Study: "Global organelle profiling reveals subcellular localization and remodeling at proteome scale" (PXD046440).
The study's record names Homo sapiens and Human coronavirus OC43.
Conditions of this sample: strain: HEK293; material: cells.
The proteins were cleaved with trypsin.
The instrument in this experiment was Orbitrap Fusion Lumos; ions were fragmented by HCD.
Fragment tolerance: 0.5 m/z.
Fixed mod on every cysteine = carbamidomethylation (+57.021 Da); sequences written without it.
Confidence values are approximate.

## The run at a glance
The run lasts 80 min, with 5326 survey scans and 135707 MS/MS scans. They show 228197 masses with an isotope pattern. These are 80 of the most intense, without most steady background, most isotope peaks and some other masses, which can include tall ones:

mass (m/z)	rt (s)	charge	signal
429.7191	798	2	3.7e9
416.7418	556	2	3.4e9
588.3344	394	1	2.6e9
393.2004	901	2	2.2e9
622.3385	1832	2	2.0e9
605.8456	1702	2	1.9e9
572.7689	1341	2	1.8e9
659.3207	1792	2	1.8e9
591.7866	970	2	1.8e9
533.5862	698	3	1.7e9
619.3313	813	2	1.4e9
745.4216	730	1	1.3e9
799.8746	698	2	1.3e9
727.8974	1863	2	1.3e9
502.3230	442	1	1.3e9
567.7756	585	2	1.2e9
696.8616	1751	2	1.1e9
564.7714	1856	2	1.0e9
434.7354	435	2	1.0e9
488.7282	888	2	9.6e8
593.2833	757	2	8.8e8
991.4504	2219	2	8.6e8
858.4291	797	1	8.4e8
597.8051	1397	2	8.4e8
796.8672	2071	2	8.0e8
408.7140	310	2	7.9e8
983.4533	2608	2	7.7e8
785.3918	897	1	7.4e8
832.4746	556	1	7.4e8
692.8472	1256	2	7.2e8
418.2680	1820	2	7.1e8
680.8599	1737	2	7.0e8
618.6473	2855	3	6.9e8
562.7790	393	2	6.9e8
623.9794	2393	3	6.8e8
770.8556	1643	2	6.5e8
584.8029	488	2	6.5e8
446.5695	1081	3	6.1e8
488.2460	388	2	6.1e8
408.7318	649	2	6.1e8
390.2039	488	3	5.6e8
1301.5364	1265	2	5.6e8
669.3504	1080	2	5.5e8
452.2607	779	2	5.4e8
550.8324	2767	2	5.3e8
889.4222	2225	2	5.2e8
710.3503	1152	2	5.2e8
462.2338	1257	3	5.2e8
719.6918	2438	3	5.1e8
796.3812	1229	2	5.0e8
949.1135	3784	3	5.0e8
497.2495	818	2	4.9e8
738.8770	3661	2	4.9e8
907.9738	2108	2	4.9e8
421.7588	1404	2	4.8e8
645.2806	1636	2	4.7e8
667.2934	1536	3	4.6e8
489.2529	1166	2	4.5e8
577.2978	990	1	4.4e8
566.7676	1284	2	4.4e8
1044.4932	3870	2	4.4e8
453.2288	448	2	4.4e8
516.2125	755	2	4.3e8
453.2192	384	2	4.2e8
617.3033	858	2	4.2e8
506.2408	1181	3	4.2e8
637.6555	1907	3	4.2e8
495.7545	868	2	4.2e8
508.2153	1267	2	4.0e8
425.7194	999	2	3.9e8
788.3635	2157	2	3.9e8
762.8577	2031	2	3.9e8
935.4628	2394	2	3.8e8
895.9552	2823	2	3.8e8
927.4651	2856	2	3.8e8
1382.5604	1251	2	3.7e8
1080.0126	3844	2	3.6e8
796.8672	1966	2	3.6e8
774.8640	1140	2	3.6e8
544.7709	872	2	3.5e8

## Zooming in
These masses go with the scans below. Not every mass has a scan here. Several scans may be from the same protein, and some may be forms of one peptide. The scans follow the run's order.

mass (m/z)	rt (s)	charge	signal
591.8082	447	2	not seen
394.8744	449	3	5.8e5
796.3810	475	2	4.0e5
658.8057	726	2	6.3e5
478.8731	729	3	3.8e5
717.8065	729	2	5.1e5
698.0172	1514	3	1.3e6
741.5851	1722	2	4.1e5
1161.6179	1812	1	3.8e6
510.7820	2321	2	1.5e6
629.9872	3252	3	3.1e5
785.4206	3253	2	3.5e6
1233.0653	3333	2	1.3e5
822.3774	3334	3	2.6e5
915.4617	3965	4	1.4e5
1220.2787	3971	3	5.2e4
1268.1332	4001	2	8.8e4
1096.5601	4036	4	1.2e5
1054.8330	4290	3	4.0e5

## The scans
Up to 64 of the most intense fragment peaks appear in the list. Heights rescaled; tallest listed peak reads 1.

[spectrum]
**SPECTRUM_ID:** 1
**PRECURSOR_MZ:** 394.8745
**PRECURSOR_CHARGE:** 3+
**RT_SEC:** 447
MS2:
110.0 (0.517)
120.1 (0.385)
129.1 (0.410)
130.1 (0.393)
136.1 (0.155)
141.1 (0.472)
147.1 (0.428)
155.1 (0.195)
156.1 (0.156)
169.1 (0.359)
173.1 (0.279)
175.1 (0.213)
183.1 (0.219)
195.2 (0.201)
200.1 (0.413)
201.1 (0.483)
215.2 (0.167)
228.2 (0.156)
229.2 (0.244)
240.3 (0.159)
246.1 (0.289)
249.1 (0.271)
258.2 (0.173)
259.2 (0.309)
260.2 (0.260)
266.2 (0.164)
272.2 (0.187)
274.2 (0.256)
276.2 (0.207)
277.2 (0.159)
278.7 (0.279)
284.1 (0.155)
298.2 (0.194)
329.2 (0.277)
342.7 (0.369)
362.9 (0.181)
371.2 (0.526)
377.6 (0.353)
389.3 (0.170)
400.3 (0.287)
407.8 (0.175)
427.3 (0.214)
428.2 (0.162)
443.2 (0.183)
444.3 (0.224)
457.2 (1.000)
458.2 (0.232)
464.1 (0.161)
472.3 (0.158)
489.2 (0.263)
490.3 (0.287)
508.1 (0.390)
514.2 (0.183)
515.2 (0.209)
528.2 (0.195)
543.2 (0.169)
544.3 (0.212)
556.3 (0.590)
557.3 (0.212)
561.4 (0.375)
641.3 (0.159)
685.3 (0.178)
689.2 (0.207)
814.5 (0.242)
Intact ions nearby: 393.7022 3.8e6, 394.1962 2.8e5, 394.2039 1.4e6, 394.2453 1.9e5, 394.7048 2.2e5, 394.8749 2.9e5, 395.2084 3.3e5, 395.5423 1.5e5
Assigned peaks: 147.1 [y1] | 400.3 [y3] | 457.2 [y4] | 278.7 [y5^2+] | 685.3 [y6] | 814.5 [y7] | 407.8 [y7^2+] | 472.3 [y8^2+] | 508.1 [y9^2+] | 371.2 [y10^3+] | 169.1 [b2] | 129.1 [y1-18] | 141.1 [a2] | 229.2 [y4^2+ or y6^3+] | 556.3 [y10^2+ or y5] | 458.2 [y4 iso1]
Putative IDs:
- APAEEEVGPRK - near certain, 99%

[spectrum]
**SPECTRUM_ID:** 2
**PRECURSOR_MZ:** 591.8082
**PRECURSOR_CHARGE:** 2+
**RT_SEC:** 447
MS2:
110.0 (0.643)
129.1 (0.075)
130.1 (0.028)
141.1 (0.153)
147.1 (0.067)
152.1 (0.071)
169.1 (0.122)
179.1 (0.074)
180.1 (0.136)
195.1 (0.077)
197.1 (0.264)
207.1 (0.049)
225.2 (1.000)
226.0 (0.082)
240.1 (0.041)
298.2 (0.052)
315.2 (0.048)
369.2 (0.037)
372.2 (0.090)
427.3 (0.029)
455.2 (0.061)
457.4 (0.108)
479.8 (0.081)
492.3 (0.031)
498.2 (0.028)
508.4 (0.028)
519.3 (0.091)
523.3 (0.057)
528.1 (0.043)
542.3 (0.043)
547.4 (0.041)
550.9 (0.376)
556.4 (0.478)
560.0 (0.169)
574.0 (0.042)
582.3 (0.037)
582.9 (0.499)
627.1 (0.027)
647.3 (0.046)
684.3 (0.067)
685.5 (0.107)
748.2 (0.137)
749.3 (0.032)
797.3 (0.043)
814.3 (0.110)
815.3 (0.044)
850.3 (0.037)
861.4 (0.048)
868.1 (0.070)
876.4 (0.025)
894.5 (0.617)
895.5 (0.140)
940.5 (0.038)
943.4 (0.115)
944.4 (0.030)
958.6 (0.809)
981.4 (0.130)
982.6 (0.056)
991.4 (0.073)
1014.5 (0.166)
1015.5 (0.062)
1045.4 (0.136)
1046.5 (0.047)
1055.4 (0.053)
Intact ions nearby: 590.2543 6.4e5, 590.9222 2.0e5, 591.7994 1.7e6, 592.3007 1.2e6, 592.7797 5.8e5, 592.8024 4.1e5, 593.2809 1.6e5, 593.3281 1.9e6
The same neutral mass as scan 1, in a different charge state and at about the same time. Recurring here: scan 1's b2, y1, y4, y6 and y7.
Assigned peaks: 147.1 [y1] | 457.4 [y4] | 556.4 [y5] | 685.5 [y6] | 814.3 [y7] | 943.4 [y8] | 1014.5 [y9] | 169.1 [b2] | 240.1 [b3] | 369.2 [b4] | 498.2 [b5] | 627.1 [b6] | 129.1 [y1-18] | 797.3 [y7-17] | 141.1 [a2] | 582.9 [precursor-18^2+] | 815.3 [y7 iso1] | 944.4 [y8 iso1] | 1015.5 [y9 iso1]
Putative IDs:
- APAEEEVGPRK - near certain, 99%

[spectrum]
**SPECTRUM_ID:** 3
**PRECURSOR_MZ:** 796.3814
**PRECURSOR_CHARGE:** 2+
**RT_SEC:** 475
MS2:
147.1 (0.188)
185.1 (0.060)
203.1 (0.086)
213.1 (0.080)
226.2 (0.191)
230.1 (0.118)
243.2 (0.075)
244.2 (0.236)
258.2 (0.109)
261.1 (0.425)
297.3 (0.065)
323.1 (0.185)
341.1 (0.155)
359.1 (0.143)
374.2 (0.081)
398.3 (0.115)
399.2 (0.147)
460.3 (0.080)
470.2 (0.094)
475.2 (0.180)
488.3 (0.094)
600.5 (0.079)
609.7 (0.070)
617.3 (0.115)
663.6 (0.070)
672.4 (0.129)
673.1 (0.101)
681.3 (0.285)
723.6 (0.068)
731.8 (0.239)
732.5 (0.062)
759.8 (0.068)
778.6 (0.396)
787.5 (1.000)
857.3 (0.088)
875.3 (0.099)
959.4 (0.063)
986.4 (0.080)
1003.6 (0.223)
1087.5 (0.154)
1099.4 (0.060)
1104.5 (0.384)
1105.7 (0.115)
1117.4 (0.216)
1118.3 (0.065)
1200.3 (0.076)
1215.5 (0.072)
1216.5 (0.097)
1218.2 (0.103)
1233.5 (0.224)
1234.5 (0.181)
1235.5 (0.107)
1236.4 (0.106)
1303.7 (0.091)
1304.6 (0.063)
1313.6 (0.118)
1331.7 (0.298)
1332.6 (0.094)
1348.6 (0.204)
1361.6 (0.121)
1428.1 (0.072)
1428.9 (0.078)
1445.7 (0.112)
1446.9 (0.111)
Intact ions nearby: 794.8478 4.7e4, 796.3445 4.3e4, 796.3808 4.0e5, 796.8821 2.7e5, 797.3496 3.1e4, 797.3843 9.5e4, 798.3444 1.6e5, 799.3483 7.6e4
Assigned peaks: 147.1 [y1] | 261.1 [y2] | 374.2 [y3] | 475.2 [y4] | 875.3 [y7] | 1003.6 [y8] | 1104.5 [y9] | 1233.5 [y10] | 617.3 [y10^2+] | 1361.6 [y11] | 681.3 [y11^2+] | 731.8 [y12^2+] | 359.1 [b3] | 488.3 [b4] | 1117.4 [b9] | 609.7 [b10^2+] | 1331.7 [b11] | 243.2 [y2-18] | 244.2 [y2-17] | 857.3 [y7-18] | 986.4 [y8-17] | 1087.5 [y9-17] | 1215.5 [y10-18] | 1216.5 [y10-17] | 672.4 [y11-18^2+] | 213.1 [b2-18] | 341.1 [b3-18] | 470.2 [b4-18] | 1099.4 [b9-18] | 1313.6 [b11-18] | 203.1 [a2] | 1445.7 [b12 or y12-17] | 787.5 [precursor-18^2+] | 1105.7 [y9 iso1] | 1118.3 [b9 iso1] | 1234.5 [y10 iso1] | 1332.6 [b11 iso1]
Putative IDs:
- ETQETQERDTLNK - near certain, 99%

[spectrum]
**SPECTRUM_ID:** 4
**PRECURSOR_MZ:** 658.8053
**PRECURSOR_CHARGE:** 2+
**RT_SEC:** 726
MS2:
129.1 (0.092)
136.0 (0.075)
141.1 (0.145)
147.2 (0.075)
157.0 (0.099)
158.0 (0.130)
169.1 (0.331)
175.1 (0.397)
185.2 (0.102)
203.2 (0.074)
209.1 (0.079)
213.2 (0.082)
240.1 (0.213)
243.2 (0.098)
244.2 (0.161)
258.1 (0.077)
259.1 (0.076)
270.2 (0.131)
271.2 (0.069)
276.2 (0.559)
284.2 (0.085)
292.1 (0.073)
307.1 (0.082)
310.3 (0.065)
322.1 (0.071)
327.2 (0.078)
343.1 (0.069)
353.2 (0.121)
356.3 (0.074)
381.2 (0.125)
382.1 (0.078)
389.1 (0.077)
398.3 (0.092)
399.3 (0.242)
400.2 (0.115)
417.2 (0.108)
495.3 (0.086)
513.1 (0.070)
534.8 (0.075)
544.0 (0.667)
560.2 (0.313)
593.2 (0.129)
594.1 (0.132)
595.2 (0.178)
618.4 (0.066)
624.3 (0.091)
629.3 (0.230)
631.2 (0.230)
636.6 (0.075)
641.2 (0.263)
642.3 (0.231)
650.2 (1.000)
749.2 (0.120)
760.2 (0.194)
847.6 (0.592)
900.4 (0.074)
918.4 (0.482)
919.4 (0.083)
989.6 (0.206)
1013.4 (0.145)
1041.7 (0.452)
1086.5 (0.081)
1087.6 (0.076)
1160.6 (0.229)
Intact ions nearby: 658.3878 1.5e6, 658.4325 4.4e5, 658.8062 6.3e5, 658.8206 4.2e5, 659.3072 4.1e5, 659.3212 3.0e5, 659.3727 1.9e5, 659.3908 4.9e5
Assigned peaks: 175.1 [y1] | 276.2 [y2] | 900.4 [y7] | 1160.6 [y9] | 417.2 [b3] | 618.4 [b5] | 749.2 [b6] | 1041.7 [b8] | 258.1 [y2-18] | 399.3 [b3-18] | 129.1 [a1] | 389.1 [a3] | 650.2 [precursor-18^2+] | 136.0 [immonium Y]
Putative IDs:
- RPYNSMYETR - near certain, 99%

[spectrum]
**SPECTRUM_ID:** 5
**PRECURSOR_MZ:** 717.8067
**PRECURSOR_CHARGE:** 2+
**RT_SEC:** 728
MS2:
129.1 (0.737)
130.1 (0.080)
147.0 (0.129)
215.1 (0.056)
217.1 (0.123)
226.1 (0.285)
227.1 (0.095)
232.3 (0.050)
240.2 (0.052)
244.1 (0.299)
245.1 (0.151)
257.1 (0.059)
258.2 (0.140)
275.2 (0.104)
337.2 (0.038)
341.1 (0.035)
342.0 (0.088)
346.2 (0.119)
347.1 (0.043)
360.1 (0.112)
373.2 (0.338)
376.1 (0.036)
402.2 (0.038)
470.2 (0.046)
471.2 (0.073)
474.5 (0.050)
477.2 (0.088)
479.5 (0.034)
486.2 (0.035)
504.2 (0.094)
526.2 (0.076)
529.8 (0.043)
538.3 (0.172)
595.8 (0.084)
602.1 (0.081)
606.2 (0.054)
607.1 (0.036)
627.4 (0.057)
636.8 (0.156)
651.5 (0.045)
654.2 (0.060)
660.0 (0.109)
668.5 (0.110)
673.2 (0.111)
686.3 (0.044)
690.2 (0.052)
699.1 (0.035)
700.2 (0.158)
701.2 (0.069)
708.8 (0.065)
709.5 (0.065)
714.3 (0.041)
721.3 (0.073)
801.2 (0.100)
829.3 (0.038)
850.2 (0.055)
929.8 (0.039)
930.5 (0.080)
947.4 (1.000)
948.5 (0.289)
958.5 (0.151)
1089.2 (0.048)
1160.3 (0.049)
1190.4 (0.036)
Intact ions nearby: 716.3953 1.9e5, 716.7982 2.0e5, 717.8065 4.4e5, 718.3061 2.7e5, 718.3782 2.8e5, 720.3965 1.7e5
Assigned peaks: 147.0 [y1] | 275.2 [y2] | 346.2 [y3] | 477.2 [y4] | 721.3 [y6] | 947.4 [y8] | 474.5 [y8^2+] | 538.3 [y9^2+] | 595.8 [y10^2+] | 245.1 [b2] | 360.1 [b3] | 714.3 [b6] | 829.3 [b7] | 958.5 [b8] | 1160.3 [b10] | 129.1 [y1-18] | 257.1 [y2-18] | 258.2 [y2-17] | 342.0 [b3-18] | 470.2 [b4-18] | 471.2 [b4-17] | 217.1 [a2] | 708.8 [precursor-18^2+] | 948.5 [y8 iso1]
Putative IDs:
- DEDKPEDEMAQK - near certain, 99%

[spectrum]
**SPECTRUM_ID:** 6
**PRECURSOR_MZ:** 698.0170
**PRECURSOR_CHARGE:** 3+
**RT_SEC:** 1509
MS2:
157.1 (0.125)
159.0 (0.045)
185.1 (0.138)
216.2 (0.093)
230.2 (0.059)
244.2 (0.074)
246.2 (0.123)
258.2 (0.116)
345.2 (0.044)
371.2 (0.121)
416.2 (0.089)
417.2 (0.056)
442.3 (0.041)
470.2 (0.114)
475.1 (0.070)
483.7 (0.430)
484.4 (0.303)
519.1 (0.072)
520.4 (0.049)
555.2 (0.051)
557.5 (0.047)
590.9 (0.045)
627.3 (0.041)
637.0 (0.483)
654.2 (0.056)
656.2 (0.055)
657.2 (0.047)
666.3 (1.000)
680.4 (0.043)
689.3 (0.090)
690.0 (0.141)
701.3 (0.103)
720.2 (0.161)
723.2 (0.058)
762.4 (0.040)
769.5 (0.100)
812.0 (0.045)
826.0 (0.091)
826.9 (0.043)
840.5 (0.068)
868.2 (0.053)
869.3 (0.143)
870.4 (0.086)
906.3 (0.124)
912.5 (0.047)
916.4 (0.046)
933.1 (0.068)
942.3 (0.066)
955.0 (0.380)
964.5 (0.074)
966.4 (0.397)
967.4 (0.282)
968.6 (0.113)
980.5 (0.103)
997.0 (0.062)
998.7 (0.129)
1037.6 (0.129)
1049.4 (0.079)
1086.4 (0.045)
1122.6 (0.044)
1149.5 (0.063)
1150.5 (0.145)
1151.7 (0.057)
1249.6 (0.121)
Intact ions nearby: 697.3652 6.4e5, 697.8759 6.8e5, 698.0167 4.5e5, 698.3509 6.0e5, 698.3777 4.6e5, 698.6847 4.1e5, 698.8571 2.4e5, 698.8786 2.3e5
Assigned peaks: 244.2 [y2] | 701.3 [y7] | 869.3 [y9] | 966.4 [y10] | 483.7 [y10^2+] | 720.2 [y15^2+] | 769.5 [y16^2+] | 826.0 [y17^2+] | 906.3 [y18^2+] | 637.0 [y19^3+] | 185.1 [b2] | 442.3 [b4] | 555.2 [b5] | 654.2 [b6] | 840.5 [b8] | 371.2 [y4-17] | 980.5 [b10-18] | 964.5 [b20-18^2+] | 157.1 [a2] | 870.4 [y9 iso1] | 967.4 [y10 iso1]
Putative IDs:
- PSPCLVGEASKPPAPSEGSPK - near certain, 99%

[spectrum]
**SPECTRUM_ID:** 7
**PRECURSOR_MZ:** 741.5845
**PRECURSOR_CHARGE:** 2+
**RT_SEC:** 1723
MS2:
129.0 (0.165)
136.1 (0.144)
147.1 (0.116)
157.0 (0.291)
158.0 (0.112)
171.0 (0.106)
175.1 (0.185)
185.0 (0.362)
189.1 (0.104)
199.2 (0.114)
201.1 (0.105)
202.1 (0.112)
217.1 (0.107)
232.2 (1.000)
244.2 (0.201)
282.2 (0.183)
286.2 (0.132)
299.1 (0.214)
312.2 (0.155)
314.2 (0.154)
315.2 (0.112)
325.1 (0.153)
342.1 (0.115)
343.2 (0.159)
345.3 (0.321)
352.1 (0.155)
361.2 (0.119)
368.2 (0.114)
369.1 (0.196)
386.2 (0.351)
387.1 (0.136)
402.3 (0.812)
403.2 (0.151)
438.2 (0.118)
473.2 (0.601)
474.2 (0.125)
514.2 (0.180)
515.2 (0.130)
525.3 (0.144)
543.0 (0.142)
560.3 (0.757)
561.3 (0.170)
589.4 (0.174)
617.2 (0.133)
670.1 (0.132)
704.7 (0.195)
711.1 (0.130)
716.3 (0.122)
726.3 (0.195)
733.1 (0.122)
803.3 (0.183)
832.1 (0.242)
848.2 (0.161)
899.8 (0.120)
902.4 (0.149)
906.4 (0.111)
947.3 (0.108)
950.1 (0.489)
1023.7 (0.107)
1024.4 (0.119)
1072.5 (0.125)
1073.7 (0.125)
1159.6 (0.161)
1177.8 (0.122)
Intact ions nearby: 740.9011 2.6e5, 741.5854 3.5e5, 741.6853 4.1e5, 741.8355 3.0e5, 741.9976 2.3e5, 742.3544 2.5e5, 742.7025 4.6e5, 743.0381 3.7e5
Assigned peaks: no assignments
Putative IDs: no confident match

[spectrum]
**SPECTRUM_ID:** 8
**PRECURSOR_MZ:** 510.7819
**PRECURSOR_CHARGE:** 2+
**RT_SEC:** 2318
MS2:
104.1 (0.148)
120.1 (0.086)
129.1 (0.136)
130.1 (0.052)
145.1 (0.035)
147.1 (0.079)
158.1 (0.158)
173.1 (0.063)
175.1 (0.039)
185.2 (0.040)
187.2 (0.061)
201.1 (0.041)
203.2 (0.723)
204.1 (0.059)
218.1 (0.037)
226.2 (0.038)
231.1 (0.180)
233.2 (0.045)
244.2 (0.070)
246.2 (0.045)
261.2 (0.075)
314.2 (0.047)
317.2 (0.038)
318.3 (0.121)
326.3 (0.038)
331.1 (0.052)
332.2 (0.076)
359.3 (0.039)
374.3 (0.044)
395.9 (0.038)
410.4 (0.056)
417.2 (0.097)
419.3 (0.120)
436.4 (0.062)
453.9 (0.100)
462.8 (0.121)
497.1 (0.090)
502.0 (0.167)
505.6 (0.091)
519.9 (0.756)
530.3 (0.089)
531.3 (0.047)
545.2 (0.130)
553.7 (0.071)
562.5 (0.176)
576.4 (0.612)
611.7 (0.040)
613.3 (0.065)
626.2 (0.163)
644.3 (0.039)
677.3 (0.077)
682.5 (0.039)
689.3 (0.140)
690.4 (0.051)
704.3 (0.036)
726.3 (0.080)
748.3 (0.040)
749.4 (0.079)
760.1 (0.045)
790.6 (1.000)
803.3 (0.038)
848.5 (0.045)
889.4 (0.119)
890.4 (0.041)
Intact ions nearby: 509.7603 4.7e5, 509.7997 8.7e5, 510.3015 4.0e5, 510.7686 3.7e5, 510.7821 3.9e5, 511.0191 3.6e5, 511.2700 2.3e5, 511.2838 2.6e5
Assigned peaks: 147.1 [y1] | 218.1 [y2] | 331.1 [y3] | 790.6 [y7] | 889.4 [y8] | 231.1 [b2] | 318.3 [b3] | 803.3 [b7] | 129.1 [y1-18] | 201.1 [y2-17] | 314.2 [y3-17] | 203.2 [a2] | 502.0 [precursor-18^2+] | 890.4 [y8 iso1]
Putative IDs:
- MVSWSVIAK - near certain, 98%

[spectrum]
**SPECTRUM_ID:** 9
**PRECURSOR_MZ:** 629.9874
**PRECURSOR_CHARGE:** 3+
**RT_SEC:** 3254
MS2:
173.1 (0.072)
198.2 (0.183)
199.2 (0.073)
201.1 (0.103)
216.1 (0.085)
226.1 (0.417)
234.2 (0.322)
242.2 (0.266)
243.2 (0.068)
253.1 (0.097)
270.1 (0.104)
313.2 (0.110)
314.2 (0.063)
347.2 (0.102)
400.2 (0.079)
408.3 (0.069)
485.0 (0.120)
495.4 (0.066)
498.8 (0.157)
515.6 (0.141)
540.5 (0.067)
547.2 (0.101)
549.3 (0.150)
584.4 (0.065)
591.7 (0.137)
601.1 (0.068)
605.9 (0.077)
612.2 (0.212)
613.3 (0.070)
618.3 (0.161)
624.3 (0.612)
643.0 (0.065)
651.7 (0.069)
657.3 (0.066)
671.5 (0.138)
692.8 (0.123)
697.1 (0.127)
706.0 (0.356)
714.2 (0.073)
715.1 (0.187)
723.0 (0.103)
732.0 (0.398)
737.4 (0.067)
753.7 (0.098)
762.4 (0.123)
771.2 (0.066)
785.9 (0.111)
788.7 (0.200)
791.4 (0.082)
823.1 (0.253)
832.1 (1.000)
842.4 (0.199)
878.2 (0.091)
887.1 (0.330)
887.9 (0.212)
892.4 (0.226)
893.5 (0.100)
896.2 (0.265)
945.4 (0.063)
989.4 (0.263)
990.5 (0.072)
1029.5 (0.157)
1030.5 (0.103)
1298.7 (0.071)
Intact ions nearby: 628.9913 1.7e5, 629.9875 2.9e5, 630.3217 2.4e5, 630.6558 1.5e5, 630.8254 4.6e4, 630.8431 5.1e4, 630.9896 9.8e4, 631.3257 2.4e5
Assigned peaks: 234.2 [y2] | 347.2 [y3] | 547.2 [y5] | 791.4 [y7] | 892.4 [y8] | 1029.5 [y9] | 515.6 [y9^2+] | 651.7 [y11^2+] | 732.0 [y12^2+] | 788.7 [y13^2+] | 832.1 [y14^2+] | 896.2 [y15^2+] | 226.1 [b2] | 313.2 [b3] | 498.8 [b8^2+] | 549.3 [b9^2+] | 671.5 [b11^2+] | 715.1 [b12^2+] | 771.2 [b13^2+] | 216.1 [y2-18] | 643.0 [y11-18^2+] | 723.0 [y12-18^2+] | 823.1 [y14-18^2+] | 887.1 [y15-18^2+] | 408.3 [b4-18] | 842.4 [b7-17] | 540.5 [b9-18^2+] | 605.9 [b10-18^2+] | 706.0 [b12-18^2+] | 762.4 [b13-18^2+] | 198.2 [a2] | 624.3 [precursor-18^3+] | 893.5 [y8 iso1] | 1030.5 [y9 iso1]
Putative IDs:
- PQSICCLHTMLSLLSK - near certain, 99%

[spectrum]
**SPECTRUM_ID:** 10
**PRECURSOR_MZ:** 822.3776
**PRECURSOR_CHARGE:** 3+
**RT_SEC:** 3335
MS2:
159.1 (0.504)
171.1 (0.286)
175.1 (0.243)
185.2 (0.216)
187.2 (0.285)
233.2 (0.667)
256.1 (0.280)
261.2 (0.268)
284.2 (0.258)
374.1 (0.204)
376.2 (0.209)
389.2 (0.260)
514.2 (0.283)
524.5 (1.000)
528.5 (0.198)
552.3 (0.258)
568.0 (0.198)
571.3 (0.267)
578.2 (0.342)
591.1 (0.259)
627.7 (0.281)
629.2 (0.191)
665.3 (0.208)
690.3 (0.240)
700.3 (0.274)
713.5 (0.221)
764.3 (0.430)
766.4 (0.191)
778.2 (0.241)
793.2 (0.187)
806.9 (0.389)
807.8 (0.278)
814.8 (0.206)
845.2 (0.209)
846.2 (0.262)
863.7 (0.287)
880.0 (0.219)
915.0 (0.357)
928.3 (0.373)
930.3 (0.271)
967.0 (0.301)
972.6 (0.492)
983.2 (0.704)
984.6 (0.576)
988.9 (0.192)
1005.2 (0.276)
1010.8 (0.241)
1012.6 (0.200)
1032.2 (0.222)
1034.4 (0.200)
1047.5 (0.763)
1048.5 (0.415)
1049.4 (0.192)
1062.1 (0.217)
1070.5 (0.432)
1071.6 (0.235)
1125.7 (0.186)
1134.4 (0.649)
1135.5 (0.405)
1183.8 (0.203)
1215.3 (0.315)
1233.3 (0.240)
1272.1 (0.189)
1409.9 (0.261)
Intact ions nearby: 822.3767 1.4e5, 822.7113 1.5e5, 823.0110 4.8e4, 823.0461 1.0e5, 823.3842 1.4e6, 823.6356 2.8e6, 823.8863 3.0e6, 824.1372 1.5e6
Assigned peaks: 175.1 [y1] | 578.2 [y4] | 764.3 [y5] | 1047.5 [y7] | 1134.4 [y8] | 568.0 [y8^2+] | 1034.4 [y16^2+] | 1183.8 [y19^2+] | 171.1 [b2] | 284.2 [b3] | 629.2 [b6] | 930.3 [b8] | 256.1 [a3] | 159.1 [immonium W] | 1048.5 [y7 iso1] | 1135.5 [y8 iso1]
Putative IDs:
- VAIDETWDSQSVSPWWQQM[Oxidation]R - near certain, 99%

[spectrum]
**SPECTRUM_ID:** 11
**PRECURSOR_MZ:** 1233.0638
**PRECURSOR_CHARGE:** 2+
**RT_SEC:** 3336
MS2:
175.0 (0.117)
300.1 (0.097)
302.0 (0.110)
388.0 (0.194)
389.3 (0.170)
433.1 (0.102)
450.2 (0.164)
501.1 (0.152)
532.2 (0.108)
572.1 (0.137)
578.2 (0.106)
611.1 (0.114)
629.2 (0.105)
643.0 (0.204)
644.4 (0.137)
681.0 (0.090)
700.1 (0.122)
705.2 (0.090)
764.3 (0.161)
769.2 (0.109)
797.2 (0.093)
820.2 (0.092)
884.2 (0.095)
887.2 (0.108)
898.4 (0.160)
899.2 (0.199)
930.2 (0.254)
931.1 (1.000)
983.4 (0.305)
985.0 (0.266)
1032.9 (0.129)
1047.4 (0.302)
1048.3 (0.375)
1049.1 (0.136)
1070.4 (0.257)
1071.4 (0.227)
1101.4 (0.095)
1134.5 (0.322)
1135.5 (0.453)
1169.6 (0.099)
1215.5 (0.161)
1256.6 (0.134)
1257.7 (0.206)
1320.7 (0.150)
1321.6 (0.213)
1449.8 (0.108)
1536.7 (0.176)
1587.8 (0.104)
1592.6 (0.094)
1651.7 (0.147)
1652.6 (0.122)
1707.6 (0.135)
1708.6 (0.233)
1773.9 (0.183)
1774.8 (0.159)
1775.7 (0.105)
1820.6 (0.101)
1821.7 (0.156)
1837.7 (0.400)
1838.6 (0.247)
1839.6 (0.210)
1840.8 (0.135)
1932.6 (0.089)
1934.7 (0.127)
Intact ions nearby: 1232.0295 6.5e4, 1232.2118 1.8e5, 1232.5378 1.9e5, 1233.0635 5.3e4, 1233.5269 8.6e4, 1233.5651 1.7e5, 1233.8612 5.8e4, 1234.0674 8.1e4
Same neutral mass as scan 10, at another charge and at about the same time. Recurring here: that scan's b6, b8, y1, y4, y5, y7 and y8.
Assigned peaks: 175.0 [y1] | 450.2 [y3] | 578.2 [y4] | 764.3 [y5] | 1047.4 [y7] | 1134.5 [y8] | 1320.7 [y10] | 629.2 [b6] | 930.2 [b8] | 433.1 [y3-17] | 611.1 [b6-18] | 797.2 [b7-18] | 1215.5 [b11-17 or y9-18]
Putative IDs:
- VAIDETWDSQSVSPWWQQM[Oxidation]R - very likely, 90%

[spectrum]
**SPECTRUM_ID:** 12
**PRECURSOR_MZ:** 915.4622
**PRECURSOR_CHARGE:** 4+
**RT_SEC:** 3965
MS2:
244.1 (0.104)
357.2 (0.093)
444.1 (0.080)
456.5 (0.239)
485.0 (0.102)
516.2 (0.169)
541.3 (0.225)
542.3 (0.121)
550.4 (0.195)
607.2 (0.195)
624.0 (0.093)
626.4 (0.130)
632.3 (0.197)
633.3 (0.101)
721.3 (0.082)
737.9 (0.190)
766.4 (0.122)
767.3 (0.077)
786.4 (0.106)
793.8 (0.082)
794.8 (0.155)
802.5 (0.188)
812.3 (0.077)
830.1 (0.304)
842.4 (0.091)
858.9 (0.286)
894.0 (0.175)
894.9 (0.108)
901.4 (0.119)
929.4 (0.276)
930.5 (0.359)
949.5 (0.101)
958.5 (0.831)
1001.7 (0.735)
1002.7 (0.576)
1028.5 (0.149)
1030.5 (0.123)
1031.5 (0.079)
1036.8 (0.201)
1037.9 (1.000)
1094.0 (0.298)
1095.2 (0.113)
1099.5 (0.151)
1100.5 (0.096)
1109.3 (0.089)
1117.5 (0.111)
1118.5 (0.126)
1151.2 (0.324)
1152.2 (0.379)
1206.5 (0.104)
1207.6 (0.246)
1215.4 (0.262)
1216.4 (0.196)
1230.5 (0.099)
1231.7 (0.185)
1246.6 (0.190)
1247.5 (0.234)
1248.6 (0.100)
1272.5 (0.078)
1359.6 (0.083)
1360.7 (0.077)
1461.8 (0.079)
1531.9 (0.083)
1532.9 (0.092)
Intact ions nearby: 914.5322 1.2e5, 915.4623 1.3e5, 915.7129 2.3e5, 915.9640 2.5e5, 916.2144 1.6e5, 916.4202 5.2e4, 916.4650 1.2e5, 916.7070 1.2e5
Assigned peaks: 626.4 [y5] | 786.4 [y6] | 949.5 [y7] | 1109.3 [y8] | 1246.6 [y9] | 624.0 [y9^2+] | 1359.6 [y10] | 1531.9 [y12] | 766.4 [y12^2+] | 894.0 [y15^2+] | 1001.7 [y18^2+] | 1036.8 [y19^2+] | 1094.0 [y20^2+] | 1151.2 [y21^2+] | 1215.4 [y22^2+] | 485.0 [b4] | 632.3 [b5] | 1030.5 [b9] | 1117.5 [b10] | 1230.5 [b11] | 793.8 [b14^2+] | 1207.6 [b24^2+] | 812.3 [b7-18] | 1099.5 [b10-18] | 901.4 [b17^2+ or a8] | 929.4 [b8 or y16^2+] | 633.3 [b5 iso1] | 1031.5 [b9 iso1] | 1100.5 [b10-18 iso1] | 1360.7 [y10 iso1] | 1532.9 [y12 iso1]
Putative IDs:
- RAPCFPTVTSLQDLASGAALAATIHCYCPQLLR - near certain, 99%

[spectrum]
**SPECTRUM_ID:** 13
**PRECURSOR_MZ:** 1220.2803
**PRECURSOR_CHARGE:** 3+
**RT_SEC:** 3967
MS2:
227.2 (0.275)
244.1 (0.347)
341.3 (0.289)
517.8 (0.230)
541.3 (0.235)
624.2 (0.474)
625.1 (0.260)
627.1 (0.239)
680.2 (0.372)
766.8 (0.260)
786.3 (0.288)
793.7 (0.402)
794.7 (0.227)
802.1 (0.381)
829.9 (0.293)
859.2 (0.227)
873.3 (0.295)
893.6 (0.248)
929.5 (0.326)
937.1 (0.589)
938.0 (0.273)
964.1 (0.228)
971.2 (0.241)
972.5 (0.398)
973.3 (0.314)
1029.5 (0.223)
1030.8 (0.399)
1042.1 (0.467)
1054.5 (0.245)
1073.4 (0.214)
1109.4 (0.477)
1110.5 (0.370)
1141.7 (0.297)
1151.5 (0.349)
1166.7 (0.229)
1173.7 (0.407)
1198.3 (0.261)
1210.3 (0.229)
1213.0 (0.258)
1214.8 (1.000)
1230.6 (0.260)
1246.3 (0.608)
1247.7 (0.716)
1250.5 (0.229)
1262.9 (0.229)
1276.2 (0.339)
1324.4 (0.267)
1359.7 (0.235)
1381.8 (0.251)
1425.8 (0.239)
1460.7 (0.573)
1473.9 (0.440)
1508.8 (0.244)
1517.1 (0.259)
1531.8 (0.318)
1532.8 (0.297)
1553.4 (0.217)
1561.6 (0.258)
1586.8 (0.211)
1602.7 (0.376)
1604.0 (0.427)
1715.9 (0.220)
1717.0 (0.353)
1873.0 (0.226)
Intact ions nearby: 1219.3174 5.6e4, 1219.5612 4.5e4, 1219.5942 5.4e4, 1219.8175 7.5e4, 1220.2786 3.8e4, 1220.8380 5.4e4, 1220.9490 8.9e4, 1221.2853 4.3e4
The same neutral mass as scan 12, in a different charge state and at about the same time. Shared peaks include scan 12's b11, y6, y8, y9, y10, y12, y12^2+ and y21^2+.
Assigned peaks: 786.3 [y6] | 1109.4 [y8] | 1246.3 [y9] | 1359.7 [y10] | 1460.7 [y11] | 1531.8 [y12] | 766.8 [y12^2+] | 1602.7 [y13] | 802.1 [y13^2+] | 1715.9 [y14] | 1151.5 [y21^2+] | 1230.6 [b11] | 1473.9 [b13] | 1586.8 [b14] | 873.3 [b16^2+] | 1873.0 [b18] | 937.1 [b18^2+] | 972.5 [b19^2+] | 1029.5 [b20^2+] | 1517.1 [b28^2+] | 1262.9 [y23-18^2+] | 1141.7 [b23-18^2+] | 1198.3 [b24-18^2+] | 680.2 [b12^2+ or y10^2+] | 929.5 [b8 or y16^2+] | 1110.5 [y8 iso1] | 1532.8 [y12 iso1]
Putative IDs:
- RAPCFPTVTSLQDLASGAALAATIHCYCPQLLR - near certain, 99%

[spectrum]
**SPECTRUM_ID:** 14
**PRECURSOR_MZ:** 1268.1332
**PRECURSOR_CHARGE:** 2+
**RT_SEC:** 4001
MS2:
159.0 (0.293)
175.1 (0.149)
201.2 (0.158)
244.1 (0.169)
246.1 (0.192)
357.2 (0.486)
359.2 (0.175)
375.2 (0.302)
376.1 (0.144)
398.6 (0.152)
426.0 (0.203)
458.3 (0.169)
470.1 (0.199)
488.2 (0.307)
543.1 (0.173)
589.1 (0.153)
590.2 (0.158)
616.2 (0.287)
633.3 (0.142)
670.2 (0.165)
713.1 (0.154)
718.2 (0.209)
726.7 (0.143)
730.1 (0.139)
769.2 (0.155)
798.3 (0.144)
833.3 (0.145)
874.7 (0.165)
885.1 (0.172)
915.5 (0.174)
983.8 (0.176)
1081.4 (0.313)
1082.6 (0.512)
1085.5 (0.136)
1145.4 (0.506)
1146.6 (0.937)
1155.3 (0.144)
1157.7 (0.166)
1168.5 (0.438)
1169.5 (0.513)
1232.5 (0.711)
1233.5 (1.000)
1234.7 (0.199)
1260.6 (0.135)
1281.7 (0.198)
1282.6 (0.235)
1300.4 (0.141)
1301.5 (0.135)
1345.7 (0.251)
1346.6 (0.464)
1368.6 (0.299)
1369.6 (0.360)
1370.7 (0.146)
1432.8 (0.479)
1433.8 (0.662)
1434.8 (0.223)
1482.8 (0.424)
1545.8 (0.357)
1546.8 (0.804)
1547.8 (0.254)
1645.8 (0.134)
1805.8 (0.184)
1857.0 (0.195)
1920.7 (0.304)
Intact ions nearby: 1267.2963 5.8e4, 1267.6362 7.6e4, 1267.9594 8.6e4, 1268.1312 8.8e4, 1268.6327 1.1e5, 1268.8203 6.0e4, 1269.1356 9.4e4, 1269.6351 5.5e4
Assigned peaks: 175.1 [y1] | 246.1 [y2] | 359.2 [y3] | 458.3 [y4] | 1145.4 [y10] | 1232.5 [y11] | 1345.7 [y12] | 1432.8 [y13] | 1545.8 [y14] | 1081.4 [y19^2+] | 375.2 [b3] | 488.2 [b4] | 616.2 [b5] | 357.2 [b3-18] | 470.1 [b4-18] | 1085.5 [b9-18] | 159.0 [immonium W]
Putative IDs:
- TSWLQDCVLSLSPTNDLM[Oxidation]VIAR - near certain, 99%

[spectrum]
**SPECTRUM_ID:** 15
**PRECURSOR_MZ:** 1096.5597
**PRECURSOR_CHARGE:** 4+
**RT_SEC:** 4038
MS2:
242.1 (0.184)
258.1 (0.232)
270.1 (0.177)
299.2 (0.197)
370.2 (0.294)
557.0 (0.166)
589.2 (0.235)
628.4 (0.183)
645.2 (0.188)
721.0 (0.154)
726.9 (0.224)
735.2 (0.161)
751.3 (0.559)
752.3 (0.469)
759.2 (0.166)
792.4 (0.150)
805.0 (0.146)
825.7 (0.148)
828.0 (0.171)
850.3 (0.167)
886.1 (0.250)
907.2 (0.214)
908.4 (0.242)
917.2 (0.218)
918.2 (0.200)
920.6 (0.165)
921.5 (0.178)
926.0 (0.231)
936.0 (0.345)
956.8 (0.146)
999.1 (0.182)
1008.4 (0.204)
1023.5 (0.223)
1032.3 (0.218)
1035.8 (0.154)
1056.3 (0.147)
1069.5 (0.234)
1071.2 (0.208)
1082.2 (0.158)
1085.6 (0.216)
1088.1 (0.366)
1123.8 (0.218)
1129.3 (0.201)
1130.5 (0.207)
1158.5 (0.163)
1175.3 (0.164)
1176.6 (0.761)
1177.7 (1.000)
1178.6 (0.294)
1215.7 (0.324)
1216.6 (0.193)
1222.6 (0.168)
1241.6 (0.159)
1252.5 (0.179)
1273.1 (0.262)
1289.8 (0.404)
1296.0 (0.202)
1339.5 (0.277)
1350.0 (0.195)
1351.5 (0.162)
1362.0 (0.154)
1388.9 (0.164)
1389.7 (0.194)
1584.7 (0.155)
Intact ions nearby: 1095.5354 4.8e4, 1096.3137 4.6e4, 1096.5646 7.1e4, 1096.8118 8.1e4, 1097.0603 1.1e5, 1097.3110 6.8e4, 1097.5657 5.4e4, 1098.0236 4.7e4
Assigned peaks: 751.3 [y6] | 850.3 [y7] | 907.2 [y8] | 1008.4 [y9] | 1176.6 [y11] | 1289.8 [y12] | 645.2 [y12^2+] | 1215.7 [y22^2+] | 1252.5 [y33^3+] | 242.1 [b3] | 370.2 [b4] | 628.4 [b6] | 1339.5 [b12] | 920.6 [b16^2+] | 1069.5 [b19^2+] | 1158.5 [y21^2+ or y11-18]
Putative IDs:
- AGLQEEAQQLRDEIEELNAAINLCQQQLPATGVPITHQR as its M+1 isotope - very likely, 85%

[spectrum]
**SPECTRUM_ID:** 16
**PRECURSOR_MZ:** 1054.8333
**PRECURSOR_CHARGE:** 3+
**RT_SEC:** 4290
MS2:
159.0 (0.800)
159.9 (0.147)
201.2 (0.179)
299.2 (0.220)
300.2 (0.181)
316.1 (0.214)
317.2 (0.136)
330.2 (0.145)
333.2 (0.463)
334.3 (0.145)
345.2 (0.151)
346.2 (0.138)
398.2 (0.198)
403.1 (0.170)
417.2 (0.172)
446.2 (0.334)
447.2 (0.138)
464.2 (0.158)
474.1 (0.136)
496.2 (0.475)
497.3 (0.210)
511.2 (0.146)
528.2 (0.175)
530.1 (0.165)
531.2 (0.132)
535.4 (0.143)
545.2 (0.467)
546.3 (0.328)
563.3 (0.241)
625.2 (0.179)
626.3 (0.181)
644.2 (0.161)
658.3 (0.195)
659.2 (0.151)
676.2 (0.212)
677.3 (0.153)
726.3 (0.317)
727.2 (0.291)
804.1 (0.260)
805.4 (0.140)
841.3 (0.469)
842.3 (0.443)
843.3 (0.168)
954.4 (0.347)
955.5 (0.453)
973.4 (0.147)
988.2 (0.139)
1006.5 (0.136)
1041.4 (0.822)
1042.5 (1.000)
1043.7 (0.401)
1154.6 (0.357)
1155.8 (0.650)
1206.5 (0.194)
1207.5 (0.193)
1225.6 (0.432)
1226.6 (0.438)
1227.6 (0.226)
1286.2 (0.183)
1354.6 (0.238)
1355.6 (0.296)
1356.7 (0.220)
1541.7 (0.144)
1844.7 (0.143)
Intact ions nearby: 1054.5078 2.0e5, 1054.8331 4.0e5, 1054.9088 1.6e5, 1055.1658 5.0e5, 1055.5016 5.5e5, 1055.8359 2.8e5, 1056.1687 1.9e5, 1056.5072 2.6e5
Assigned peaks: 333.2 [y2] | 496.2 [y3] | 625.2 [y4] | 726.3 [y5] | 841.3 [y6] | 954.4 [y7] | 1041.4 [y8] | 1154.6 [y9] | 1225.6 [y10] | 1354.6 [y11] | 464.2 [b4] | 563.3 [b5] | 676.2 [b6] | 1006.5 [b10] | 1206.5 [b12] | 316.1 [y2-17] | 345.2 [b3-18] | 446.2 [b4-18] | 545.2 [b5-18] | 658.3 [b6-18] | 159.0 [immonium W] | 497.3 [y3 iso1]
Putative IDs:
- FSQTVLGADSEALTDSWEALSLDTEYWK - near certain, 99%

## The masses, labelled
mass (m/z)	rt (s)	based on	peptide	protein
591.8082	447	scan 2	APAEEEVGPRK	CAMSAP3
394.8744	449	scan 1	APAEEEVGPRK	CAMSAP3
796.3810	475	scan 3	ETQETQERDTLNK	MTIF3
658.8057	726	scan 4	RPYNSMYETR	SLU7
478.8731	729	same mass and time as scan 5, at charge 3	DEDKPEDEMAQK	CAMSAP3
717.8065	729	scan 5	DEDKPEDEMAQK	CAMSAP3
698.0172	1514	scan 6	PSPCLVGEASKPPAPSEGSPK	CAMSAP3
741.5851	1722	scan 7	unknown	-
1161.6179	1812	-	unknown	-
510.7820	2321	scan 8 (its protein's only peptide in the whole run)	MVSWSVIAK	AQP7B (or a close relative) (rests on one peptide)
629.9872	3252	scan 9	PQSICCLHTMLSLLSK	RAB3GAP2
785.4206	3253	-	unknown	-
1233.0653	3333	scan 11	VAIDETWDSQSVSPWWQQM[Oxidation]R	RAB3GAP2
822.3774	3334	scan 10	VAIDETWDSQSVSPWWQQM[Oxidation]R	RAB3GAP2
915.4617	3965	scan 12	RAPCFPTVTSLQDLASGAALAATIHCYCPQLLR	CAMSAP3
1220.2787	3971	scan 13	RAPCFPTVTSLQDLASGAALAATIHCYCPQLLR	CAMSAP3
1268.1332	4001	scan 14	TSWLQDCVLSLSPTNDLM[Oxidation]VIAR	RAB3GAP2
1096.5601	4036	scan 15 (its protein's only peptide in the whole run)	AGLQEEAQQLRDEIEELNAAINLCQQQLPATGVPITHQR as its M+1 isotope	MLXIPL (rests on one peptide)
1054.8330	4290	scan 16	FSQTVLGADSEALTDSWEALSLDTEYWK	RAB3GAP2

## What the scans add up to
- Scans 1, 2, 5, 6, 12 and 13: 4 peptides of Calmodulin-regulated spectrin-associated protein 3 (CAMSAP3, Q9P1Y5). These scans cover residues 219-251, 529-549, 891-902 and 964-974 of its 1249 residues.
- Scans 9, 10, 11, 14 and 16: 4 peptides of Rab3 GTPase-activating protein non-catalytic subunit (RAB3GAP2, Q9H2M9). These scans cover residues 72-93, 788-803, 806-825 and 860-887 of its 1393 residues.